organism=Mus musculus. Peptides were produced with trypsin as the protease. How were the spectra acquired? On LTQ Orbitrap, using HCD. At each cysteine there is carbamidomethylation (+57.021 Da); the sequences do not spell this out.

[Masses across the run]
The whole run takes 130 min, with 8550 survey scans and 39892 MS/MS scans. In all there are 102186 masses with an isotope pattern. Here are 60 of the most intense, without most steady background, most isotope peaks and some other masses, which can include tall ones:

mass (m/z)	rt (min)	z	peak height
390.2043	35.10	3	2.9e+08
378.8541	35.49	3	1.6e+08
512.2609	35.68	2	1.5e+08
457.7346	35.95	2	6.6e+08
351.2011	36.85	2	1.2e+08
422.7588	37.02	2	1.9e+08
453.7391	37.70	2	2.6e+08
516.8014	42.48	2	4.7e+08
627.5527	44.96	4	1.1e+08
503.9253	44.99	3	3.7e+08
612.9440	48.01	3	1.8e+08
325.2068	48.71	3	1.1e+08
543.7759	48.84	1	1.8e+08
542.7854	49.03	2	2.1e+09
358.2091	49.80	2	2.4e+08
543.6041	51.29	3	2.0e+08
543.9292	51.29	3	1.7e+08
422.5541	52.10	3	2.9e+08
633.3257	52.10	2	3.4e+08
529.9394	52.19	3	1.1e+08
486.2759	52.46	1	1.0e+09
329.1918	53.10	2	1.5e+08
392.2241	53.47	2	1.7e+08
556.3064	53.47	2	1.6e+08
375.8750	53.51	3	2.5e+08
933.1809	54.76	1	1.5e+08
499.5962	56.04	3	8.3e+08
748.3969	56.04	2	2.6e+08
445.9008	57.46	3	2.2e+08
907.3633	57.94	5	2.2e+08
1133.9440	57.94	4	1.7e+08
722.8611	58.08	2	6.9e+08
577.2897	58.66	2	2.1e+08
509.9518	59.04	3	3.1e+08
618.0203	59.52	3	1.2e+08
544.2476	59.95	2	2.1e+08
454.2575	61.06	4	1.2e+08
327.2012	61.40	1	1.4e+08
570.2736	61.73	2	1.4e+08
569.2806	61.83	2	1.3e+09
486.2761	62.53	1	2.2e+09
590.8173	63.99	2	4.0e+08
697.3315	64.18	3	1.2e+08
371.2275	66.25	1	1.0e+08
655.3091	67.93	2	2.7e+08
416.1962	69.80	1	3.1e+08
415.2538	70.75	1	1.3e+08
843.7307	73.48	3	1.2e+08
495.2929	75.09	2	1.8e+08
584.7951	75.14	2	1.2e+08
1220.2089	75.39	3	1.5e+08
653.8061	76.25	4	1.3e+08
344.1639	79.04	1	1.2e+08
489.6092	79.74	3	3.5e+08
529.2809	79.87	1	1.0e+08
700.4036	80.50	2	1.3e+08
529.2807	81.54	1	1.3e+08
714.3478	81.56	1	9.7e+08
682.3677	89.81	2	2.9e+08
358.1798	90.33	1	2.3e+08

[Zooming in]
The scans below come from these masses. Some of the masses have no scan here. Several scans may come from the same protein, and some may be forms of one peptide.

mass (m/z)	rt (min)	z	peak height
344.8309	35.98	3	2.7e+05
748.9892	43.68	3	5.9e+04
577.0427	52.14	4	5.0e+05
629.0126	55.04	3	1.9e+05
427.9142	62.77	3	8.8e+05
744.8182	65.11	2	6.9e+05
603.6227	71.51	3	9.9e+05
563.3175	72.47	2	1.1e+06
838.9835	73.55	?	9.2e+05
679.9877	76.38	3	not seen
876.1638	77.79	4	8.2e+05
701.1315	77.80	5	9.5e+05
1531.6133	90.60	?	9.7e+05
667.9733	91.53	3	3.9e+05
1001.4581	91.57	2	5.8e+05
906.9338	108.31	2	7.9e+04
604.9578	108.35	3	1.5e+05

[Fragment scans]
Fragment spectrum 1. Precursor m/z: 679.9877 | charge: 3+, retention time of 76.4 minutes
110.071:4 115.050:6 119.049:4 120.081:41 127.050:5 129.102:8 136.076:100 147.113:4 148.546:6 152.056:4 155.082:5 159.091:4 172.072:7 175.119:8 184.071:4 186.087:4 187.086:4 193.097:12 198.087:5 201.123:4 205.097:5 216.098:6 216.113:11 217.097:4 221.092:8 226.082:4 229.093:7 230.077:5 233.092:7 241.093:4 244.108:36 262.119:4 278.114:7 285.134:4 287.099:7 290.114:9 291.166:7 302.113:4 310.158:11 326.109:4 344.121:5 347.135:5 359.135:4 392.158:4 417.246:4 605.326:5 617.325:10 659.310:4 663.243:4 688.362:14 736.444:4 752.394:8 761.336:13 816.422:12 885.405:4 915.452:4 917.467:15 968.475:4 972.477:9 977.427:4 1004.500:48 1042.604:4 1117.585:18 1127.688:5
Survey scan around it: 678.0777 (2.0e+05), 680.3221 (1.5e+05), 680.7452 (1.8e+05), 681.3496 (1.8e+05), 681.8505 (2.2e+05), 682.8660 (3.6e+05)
Proposed peptide: FHGAFSGGFSAGYFNTVGSK, strong
Protein: G patch domain-containing protein 1 (Gpatch1, Q9DBM1)
Interpreted peaks:
m/z 136.076: imm(Y)
m/z 120.081: imm(F)
m/z 761.336: b8
m/z 972.477: y9
m/z 752.394: y7
m/z 129.102: y1-H2O
m/z 291.166: y3
m/z 216.098: internal SAG
m/z 605.326: y6
m/z 198.087: internal SAG-H2O
m/z 977.427: b10-H2O
m/z 147.113: y1
m/z 110.071: imm(H)
m/z 285.134: b2
m/z 915.452: y8
m/z 262.119: internal GGF
m/z 659.310: y13-NH3++

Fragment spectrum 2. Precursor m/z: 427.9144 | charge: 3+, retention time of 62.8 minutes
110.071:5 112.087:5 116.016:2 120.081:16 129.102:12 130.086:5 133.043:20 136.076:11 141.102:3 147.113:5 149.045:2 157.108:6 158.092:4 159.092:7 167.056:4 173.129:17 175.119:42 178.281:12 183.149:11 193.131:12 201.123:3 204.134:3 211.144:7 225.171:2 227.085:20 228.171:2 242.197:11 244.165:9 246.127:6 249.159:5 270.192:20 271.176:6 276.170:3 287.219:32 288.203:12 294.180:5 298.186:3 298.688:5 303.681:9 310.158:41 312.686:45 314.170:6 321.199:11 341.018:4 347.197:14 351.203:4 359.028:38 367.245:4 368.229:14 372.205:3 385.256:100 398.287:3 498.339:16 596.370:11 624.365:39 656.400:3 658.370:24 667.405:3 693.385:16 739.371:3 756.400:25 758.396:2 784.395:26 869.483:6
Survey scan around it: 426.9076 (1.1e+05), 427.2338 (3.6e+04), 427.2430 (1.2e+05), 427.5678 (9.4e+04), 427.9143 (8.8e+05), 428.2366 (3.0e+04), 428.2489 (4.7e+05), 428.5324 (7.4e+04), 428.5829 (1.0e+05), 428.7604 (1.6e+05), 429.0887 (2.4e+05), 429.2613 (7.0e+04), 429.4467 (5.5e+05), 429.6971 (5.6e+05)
Proposed peptide: RLK(bio)CLPLR, strong
Protein: G patch domain-containing protein 1 (Gpatch1, Q9DBM1)
Interpreted peaks:
m/z 385.256: y3
m/z 312.686: b3++
m/z 175.119: y1
m/z 624.365: b3
m/z 784.395: b4
m/z 756.400: a4
m/z 658.370: y5
m/z 133.043: imm(C(cam))
m/z 270.192: b2
m/z 498.339: y4
m/z 368.229: y3-NH3
m/z 288.203: y2
m/z 193.131: y3++
m/z 596.370: a3
m/z 183.149: internal LP-CO
m/z 242.197: a2
m/z 303.681: b3-H2O++
m/z 211.144: internal LP
m/z 157.108: y1-H2O
m/z 271.176: y2-NH3
m/z 112.087: imm(R-NH3)
m/z 367.245: y3-H2O
m/z 158.092: y1-NH3

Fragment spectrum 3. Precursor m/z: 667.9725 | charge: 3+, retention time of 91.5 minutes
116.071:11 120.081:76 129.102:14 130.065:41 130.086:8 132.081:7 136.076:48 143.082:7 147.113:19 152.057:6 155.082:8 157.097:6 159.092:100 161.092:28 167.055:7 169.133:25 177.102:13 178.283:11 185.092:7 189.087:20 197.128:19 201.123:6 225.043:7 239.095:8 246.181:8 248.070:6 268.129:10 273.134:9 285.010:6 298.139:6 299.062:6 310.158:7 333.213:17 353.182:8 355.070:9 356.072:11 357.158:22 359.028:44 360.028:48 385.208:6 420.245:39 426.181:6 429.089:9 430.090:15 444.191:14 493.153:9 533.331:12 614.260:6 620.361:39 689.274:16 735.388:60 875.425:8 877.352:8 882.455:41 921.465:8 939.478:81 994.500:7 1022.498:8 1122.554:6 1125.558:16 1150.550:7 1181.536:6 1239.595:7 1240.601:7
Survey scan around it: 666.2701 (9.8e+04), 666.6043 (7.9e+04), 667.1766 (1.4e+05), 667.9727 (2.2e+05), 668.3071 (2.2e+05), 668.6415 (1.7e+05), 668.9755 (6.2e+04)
Proposed peptide: TSPVCSMNWGFDSISSVK, very strong
Protein: DDB1- and CUL4-associated factor 13 (Dcaf13, Q6PAC3)
Interpreted peaks:
m/z 159.092: imm(W)
m/z 939.478: y9
m/z 120.081: imm(F)
m/z 735.388: y7
m/z 882.455: y8
m/z 620.361: y6
m/z 420.245: y4
m/z 161.092: a2
m/z 169.133: internal PV-CO
m/z 357.158: internal PVC
m/z 189.087: b2
m/z 147.113: y1
m/z 197.128: internal PV
m/z 333.213: y3
m/z 689.274: internal PVCSMN
m/z 1125.558: y10
m/z 129.102: y1-H2O
m/z 444.191: internal SPVC
m/z 533.331: y5
m/z 268.129: b3-H2O
m/z 493.153: internal CSMN
m/z 921.465: y9-H2O
m/z 246.181: y2
m/z 130.086: y1-NH3
m/z 877.352: b8
m/z 185.092: internal SP
m/z 1240.601: y11 iso1
m/z 1239.595: y11
m/z 614.260: b6-H2O
m/z 248.070: internal CS
m/z 157.097: internal SP-CO
m/z 201.123: internal SI
m/z 385.208: b4

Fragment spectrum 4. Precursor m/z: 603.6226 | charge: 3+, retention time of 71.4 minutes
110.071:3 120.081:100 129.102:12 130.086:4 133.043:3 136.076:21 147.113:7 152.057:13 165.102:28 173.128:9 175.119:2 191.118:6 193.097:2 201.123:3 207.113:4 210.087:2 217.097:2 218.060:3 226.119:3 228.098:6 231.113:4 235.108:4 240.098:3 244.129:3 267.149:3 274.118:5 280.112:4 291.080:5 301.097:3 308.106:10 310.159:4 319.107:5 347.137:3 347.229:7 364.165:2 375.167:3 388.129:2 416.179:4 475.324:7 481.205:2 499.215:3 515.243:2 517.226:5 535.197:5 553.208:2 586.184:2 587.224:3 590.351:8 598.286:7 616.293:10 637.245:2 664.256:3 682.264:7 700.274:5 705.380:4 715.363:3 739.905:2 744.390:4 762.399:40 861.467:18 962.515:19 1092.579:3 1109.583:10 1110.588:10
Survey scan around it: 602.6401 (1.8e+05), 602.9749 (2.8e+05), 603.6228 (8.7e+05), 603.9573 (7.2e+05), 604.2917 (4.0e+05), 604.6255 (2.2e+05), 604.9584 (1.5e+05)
Proposed peptide: FCGTSFFTVGDDKTVK, very strong
Protein: DDB1- and CUL4-associated factor 13 (Dcaf13, Q6PAC3)
Interpreted peaks:
m/z 120.081: imm(F)
m/z 762.399: y7
m/z 962.515: y9
m/z 861.467: y8
m/z 129.102: y1-H2O
m/z 1110.588: y10 iso1
m/z 308.106: b2
m/z 1109.583: y10
m/z 173.128: internal TV-CO
m/z 590.351: y5
m/z 475.324: y4
m/z 147.113: y1
m/z 347.229: y3
m/z 682.264: b6-H2O
m/z 319.107: internal CGT
m/z 535.197: b5-H2O
m/z 700.274: b6
m/z 130.086: y1-NH3
m/z 705.380: y6
m/z 207.113: internal SF-CO
m/z 744.390: y7-H2O
m/z 280.112: a2
m/z 416.179: internal GDDK
m/z 235.108: internal SF
m/z 201.123: internal TV
m/z 301.097: internal CGT-H2O
m/z 133.043: imm(C(cam))
m/z 244.129: internal DK
m/z 218.060: internal CG
m/z 553.208: b5
m/z 217.097: internal SF-H2O

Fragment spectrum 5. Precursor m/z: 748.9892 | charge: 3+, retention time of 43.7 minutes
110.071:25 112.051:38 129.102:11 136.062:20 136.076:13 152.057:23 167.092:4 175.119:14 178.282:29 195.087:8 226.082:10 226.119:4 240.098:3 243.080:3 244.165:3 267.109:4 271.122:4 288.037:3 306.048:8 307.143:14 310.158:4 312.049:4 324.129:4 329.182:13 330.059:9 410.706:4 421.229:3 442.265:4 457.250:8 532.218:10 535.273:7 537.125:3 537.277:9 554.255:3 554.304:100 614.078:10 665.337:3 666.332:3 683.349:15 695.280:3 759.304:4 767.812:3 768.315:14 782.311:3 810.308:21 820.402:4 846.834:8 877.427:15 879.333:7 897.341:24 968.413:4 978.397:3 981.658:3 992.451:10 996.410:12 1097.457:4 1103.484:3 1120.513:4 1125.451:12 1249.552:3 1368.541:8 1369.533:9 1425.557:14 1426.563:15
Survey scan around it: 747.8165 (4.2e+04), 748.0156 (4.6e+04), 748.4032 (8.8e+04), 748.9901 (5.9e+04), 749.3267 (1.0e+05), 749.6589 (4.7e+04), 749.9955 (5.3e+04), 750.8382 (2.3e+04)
Proposed peptide: MREDYDSVEQDGHEPGPQR, moderate
Interpreted peaks:
m/z 554.304: y5
m/z 110.071: imm(H)
m/z 897.341: b7
m/z 810.308: b6
m/z 683.349: y6
m/z 1426.563: b12 iso1
m/z 877.427: y8
m/z 175.119: y1
m/z 1425.557: b12
m/z 136.076: imm(Y)
m/z 1125.451: b9
m/z 996.410: b8
m/z 532.218: b4
m/z 992.451: y9
m/z 537.277: y5-NH3
m/z 1369.533: b11 iso1
m/z 195.087: internal GH
m/z 457.250: y4
m/z 1368.541: b11
m/z 879.333: b7-H2O
m/z 1120.513: y10
m/z 167.092: internal GH-CO
m/z 1097.457: a9
m/z 968.413: a8
m/z 820.402: y7
m/z 271.122: b2-NH3
m/z 324.129: internal GHE
m/z 267.109: internal HE
m/z 226.119: internal PQ
m/z 410.706: y7++
m/z 978.397: b8-H2O
m/z 1103.484: y10-NH3
m/z 782.311: a6
m/z 1249.552: y11
m/z 665.337: y6-H2O
m/z 695.280: b5

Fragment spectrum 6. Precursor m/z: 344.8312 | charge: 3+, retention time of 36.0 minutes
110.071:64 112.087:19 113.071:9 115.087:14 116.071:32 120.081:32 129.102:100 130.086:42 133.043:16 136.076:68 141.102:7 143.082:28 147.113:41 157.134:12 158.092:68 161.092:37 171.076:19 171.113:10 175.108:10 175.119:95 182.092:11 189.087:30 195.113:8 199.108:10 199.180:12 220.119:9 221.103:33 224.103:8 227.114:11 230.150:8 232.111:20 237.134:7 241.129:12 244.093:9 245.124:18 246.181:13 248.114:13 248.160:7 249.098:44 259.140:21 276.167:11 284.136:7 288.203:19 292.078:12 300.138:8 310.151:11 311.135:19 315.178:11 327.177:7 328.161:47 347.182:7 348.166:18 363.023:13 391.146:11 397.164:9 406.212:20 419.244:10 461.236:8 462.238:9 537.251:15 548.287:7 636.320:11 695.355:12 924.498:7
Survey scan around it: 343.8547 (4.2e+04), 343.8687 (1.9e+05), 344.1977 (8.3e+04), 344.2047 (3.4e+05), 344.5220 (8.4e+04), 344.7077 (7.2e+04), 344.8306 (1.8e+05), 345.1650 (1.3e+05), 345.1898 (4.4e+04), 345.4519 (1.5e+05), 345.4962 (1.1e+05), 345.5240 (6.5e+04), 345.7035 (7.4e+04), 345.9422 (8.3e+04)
Proposed peptide: MQHVMCVK, very strong
Protein: DDB1- and CUL4-associated factor 13 (Dcaf13, Q6PAC3)
Interpreted peaks:
m/z 129.102: y1-H2O
m/z 110.071: imm(H)
m/z 130.086: y1-NH3
m/z 147.113: y1
m/z 232.111: a2
m/z 406.212: y3
m/z 133.043: imm(C(cam))
m/z 537.251: y4
m/z 246.181: y2
m/z 636.320: y5
m/z 310.151: y5-NH3++
m/z 397.164: b3

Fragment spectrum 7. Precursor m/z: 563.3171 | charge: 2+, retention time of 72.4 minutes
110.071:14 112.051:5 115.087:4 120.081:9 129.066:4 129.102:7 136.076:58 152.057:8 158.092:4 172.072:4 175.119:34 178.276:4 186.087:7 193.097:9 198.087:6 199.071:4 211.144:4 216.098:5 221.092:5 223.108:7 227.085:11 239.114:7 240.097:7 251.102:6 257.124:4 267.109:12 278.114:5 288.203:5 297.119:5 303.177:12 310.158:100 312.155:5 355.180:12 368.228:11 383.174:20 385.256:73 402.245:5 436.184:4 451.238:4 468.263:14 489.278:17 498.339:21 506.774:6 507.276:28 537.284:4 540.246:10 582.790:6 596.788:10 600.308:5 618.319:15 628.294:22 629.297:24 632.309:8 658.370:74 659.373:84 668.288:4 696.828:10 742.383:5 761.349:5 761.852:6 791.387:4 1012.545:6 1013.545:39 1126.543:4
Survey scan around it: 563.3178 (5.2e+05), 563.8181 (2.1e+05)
Relative to scan 2, the neutral mass is about 156.10 Da lighter. Recurring here: scan 2's y1, y2, y3, y4 and y5. Moved by the same mass: scan 2's b3 to 468.263 (b2 here), b4 to 628.294 (b3 here).
Proposed peptide: LK(bio)CLPLR, strong
Protein: G patch domain-containing protein 1 (Gpatch1, Q9DBM1)
Interpreted peaks:
m/z 658.370: y5
m/z 385.256: y3
m/z 175.119: y1
m/z 628.294: b3
m/z 498.339: y4
m/z 468.263: b2
m/z 368.228: y3-NH3
m/z 1012.545: y6
m/z 506.774: y6++
m/z 288.203: y2
m/z 158.092: y1-NH3
m/z 451.238: b2-NH3

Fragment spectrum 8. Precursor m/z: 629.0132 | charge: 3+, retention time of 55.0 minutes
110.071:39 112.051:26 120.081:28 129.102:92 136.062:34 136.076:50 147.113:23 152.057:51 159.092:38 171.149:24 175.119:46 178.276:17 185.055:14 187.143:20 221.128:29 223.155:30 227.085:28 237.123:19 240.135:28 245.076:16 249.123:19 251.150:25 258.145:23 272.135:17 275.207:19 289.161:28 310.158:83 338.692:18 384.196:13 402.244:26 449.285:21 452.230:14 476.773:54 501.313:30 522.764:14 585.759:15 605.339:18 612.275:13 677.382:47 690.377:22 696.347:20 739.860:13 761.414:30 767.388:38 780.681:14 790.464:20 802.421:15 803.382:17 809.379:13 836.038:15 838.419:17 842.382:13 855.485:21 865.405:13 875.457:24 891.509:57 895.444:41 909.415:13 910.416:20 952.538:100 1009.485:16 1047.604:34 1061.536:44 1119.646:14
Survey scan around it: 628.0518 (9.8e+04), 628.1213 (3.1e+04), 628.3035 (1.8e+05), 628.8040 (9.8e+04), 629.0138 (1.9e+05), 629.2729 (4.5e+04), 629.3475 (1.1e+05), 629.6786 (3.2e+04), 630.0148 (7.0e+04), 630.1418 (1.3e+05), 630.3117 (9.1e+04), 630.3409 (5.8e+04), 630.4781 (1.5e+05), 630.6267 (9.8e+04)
Proposed peptide: HIVVSCAAGVTISSVEKK, very strong
Protein: Pyrroline-5-carboxylate reductase 2 (Pycr2, Q922Q4)
Interpreted peaks:
m/z 129.102: y1-H2O
m/z 891.509: y8
m/z 677.382: y6
m/z 895.444: b9
m/z 110.071: imm(H)
m/z 767.388: b7
m/z 1047.604: y10
m/z 223.155: a2
m/z 240.135: internal GVT-H2O
m/z 251.150: b2
m/z 258.145: internal GVT
m/z 147.113: y1
m/z 449.285: b4
m/z 696.347: b6
m/z 790.464: y7
m/z 275.207: y2
m/z 838.419: b8
m/z 384.196: b7++

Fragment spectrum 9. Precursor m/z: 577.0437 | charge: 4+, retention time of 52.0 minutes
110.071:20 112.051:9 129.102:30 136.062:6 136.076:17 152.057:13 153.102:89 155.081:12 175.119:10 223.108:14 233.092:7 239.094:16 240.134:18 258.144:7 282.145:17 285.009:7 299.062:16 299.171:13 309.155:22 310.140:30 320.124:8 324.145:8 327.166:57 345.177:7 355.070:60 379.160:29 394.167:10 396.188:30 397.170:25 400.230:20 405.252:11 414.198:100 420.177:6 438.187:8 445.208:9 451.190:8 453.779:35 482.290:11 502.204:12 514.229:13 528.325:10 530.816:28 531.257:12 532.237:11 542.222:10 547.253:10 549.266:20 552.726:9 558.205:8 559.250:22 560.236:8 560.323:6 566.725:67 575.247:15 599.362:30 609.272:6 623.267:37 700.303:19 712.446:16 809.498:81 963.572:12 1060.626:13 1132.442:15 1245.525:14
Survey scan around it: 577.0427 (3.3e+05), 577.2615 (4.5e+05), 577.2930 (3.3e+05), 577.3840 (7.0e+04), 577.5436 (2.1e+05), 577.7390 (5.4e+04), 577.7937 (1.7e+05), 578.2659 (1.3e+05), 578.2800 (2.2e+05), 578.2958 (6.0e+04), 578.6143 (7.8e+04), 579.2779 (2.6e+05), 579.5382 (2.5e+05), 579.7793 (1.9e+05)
Proposed peptide: HWNHPDSEELPGPPIAKPQR, very strong
Protein: Wings apart-like protein homolog (Wapl, Q65Z40)
Interpreted peaks:
m/z 809.498: y7
m/z 566.725: b9++
m/z 623.267: b10++
m/z 453.779: y8++
m/z 599.362: y5
m/z 530.816: y10++
m/z 400.230: y3
m/z 110.071: imm(H)
m/z 700.303: b12++
m/z 712.446: y6
m/z 1132.442: b9
m/z 575.247: b4
m/z 1245.525: b10
m/z 1060.626: y10
m/z 502.204: b8++
m/z 963.572: y9
m/z 482.290: y9++
m/z 405.252: y7++
m/z 394.167: b6++
m/z 547.253: a4
m/z 528.325: y4
m/z 175.119: y1
m/z 558.205: internal PDSEE
m/z 438.187: b3
m/z 324.145: b2
m/z 420.177: b3-H2O

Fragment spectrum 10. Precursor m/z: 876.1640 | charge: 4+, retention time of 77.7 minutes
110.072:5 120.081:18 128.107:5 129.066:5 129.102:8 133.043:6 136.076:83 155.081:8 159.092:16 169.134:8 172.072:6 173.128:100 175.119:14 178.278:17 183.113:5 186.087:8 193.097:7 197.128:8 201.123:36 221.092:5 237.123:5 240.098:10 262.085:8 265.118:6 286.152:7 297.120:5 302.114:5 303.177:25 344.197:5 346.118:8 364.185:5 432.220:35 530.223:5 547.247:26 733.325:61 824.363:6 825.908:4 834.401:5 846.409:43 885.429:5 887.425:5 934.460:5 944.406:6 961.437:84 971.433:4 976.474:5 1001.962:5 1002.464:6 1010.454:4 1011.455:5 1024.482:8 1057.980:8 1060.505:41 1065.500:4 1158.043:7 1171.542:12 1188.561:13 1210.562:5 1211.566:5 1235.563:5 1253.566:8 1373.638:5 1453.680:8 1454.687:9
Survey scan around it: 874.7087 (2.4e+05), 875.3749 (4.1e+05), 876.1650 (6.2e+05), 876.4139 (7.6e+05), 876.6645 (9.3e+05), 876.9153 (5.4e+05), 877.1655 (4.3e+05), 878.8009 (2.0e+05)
Proposed peptide: TVYTGIDHHWKDPVFATCGQQVDIWDEQR, very strong
Protein: DDB1- and CUL4-associated factor 13 (Dcaf13, Q6PAC3)
Interpreted peaks:
m/z 173.128: a2
m/z 961.437: y7
m/z 136.076: imm(Y)
m/z 733.325: y5
m/z 846.409: y6
m/z 1060.505: y8
m/z 201.123: b2
m/z 432.220: y3
m/z 547.247: y4
m/z 303.177: y2
m/z 120.081: imm(F)
m/z 159.092: imm(W)
m/z 175.119: y1
m/z 1188.561: y9
m/z 1171.542: y9-NH3
m/z 1454.687: b12 iso1
m/z 169.134: internal PV-CO
m/z 346.118: internal CGQ
m/z 186.087: internal GQ
m/z 1453.680: b12
m/z 1024.482: b9
m/z 262.085: internal TC
m/z 197.128: internal PV
m/z 286.152: y2-NH3
m/z 133.043: imm(C(cam))
m/z 265.118: y4-H2O++
m/z 944.406: y7-NH3
m/z 976.474: b17-NH3++
m/z 1211.566: b10 iso1
m/z 183.113: b2-H2O
m/z 1373.638: y11
m/z 934.460: b16++
m/z 1210.562: b10
m/z 344.197: internal PVF
m/z 887.425: b8
m/z 110.072: imm(H)
m/z 302.114: internal WD
m/z 364.185: b3
m/z 530.223: y4-NH3

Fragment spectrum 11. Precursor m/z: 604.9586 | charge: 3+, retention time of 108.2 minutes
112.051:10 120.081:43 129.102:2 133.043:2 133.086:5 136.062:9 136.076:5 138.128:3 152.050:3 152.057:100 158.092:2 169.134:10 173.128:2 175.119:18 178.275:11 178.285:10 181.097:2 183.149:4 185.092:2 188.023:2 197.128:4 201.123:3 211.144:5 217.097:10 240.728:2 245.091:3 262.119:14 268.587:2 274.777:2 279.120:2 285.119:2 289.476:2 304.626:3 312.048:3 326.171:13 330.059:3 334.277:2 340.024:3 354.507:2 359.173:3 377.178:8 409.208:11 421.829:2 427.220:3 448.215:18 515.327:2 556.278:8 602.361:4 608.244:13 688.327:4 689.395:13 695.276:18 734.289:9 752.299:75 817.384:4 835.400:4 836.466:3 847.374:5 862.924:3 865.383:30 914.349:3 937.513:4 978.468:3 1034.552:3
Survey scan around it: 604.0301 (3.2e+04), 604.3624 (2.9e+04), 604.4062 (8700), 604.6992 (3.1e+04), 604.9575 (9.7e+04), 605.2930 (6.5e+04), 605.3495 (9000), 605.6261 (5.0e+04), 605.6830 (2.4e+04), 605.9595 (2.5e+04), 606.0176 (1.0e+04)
Proposed peptide: FNPVETFLLGSCASDR, very strong
Protein: DDB1- and CUL4-associated factor 13 (Dcaf13, Q6PAC3)
Interpreted peaks:
m/z 752.299: y7
m/z 120.081: imm(F)
m/z 865.383: y8
m/z 448.215: y4
m/z 175.119: y1
m/z 695.276: y6
m/z 262.119: b2
m/z 326.171: internal PVE
m/z 608.244: y5
m/z 169.134: internal PV-CO
m/z 734.289: y7-H2O
m/z 377.178: y3
m/z 847.374: y8-H2O
m/z 835.400: b7
m/z 817.384: b7-H2O
m/z 197.128: internal PV
m/z 688.327: b6
m/z 245.091: b2-NH3
m/z 978.468: y9
m/z 427.220: internal PVET
m/z 304.626: y5++
m/z 359.173: b3
m/z 158.092: y1-NH3
m/z 133.043: imm(C(cam))

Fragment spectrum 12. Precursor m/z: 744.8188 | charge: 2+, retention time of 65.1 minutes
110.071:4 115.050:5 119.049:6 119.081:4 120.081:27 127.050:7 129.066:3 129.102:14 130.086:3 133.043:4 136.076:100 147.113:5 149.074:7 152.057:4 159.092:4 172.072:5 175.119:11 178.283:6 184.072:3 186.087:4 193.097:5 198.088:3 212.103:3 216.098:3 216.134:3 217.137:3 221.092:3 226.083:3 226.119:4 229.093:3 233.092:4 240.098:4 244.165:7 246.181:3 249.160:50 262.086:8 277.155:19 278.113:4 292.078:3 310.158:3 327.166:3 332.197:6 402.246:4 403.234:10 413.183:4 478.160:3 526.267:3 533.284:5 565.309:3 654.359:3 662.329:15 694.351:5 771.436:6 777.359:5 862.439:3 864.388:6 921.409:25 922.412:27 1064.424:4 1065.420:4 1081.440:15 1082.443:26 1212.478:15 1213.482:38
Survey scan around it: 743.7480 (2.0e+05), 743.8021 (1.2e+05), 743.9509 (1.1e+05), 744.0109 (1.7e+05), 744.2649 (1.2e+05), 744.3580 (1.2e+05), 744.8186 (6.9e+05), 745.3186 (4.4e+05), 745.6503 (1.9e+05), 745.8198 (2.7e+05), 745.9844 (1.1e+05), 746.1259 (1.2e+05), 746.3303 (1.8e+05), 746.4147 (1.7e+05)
Proposed peptide: YIMCGSDEMNIR, very strong
Protein: DDB1- and CUL4-associated factor 13 (Dcaf13, Q6PAC3)
Interpreted peaks:
m/z 136.076: imm(Y)
m/z 249.160: a2
m/z 922.412: y8 iso1
m/z 921.409: y8
m/z 277.155: b2
m/z 662.329: y5
m/z 1212.478: y10
m/z 1081.440: y9
m/z 175.119: y1
m/z 864.388: y7
m/z 777.359: y6
m/z 533.284: y4
m/z 133.043: imm(C(cam))
m/z 402.246: y3
m/z 292.078: internal MC

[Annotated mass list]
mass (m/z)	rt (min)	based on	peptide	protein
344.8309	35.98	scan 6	MQHVMCVK	Dcaf13
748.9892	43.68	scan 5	MREDYDSVEQDGHEPGPQR (uncertain)	-
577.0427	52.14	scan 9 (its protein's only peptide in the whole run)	HWNHPDSEELPGPPIAKPQR	Wapl (rests on one peptide)
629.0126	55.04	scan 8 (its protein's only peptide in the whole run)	HIVVSCAAGVTISSVEKK	Pycr2 (rests on one peptide)
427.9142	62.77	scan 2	RLK(bio)CLPLR	Gpatch1
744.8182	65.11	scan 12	YIMCGSDEMNIR	Dcaf13
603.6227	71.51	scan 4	FCGTSFFTVGDDKTVK	Dcaf13
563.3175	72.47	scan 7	LK(bio)CLPLR	Gpatch1
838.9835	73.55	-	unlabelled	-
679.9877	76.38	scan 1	FHGAFSGGFSAGYFNTVGSK	Gpatch1
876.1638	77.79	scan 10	TVYTGIDHHWKDPVFATCGQQVDIWDEQR	Dcaf13
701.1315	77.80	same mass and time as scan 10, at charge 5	TVYTGIDHHWKDPVFATCGQQVDIWDEQR	Dcaf13
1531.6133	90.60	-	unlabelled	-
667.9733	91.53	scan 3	TSPVCSMNWGFDSISSVK	Dcaf13
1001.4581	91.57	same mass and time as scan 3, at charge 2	TSPVCSMNWGFDSISSVK	Dcaf13
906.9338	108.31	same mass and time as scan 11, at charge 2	FNPVETFLLGSCASDR	Dcaf13
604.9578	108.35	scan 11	FNPVETFLLGSCASDR	Dcaf13

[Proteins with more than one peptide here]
- Scans 1, 2 and 7: 3 peptides of G patch domain-containing protein 1 (Gpatch1, Q9DBM1). These scans cover residues 49-68 and 921-928 of its 930 residues.
- Scans 3, 4, 6, 10, 11 and 12: 6 peptides of DDB1- and CUL4-associated factor 13 (Dcaf13, Q6PAC3). These scans cover residues 119-134, 157-219, 325-332 and 339-350 of its 445 residues.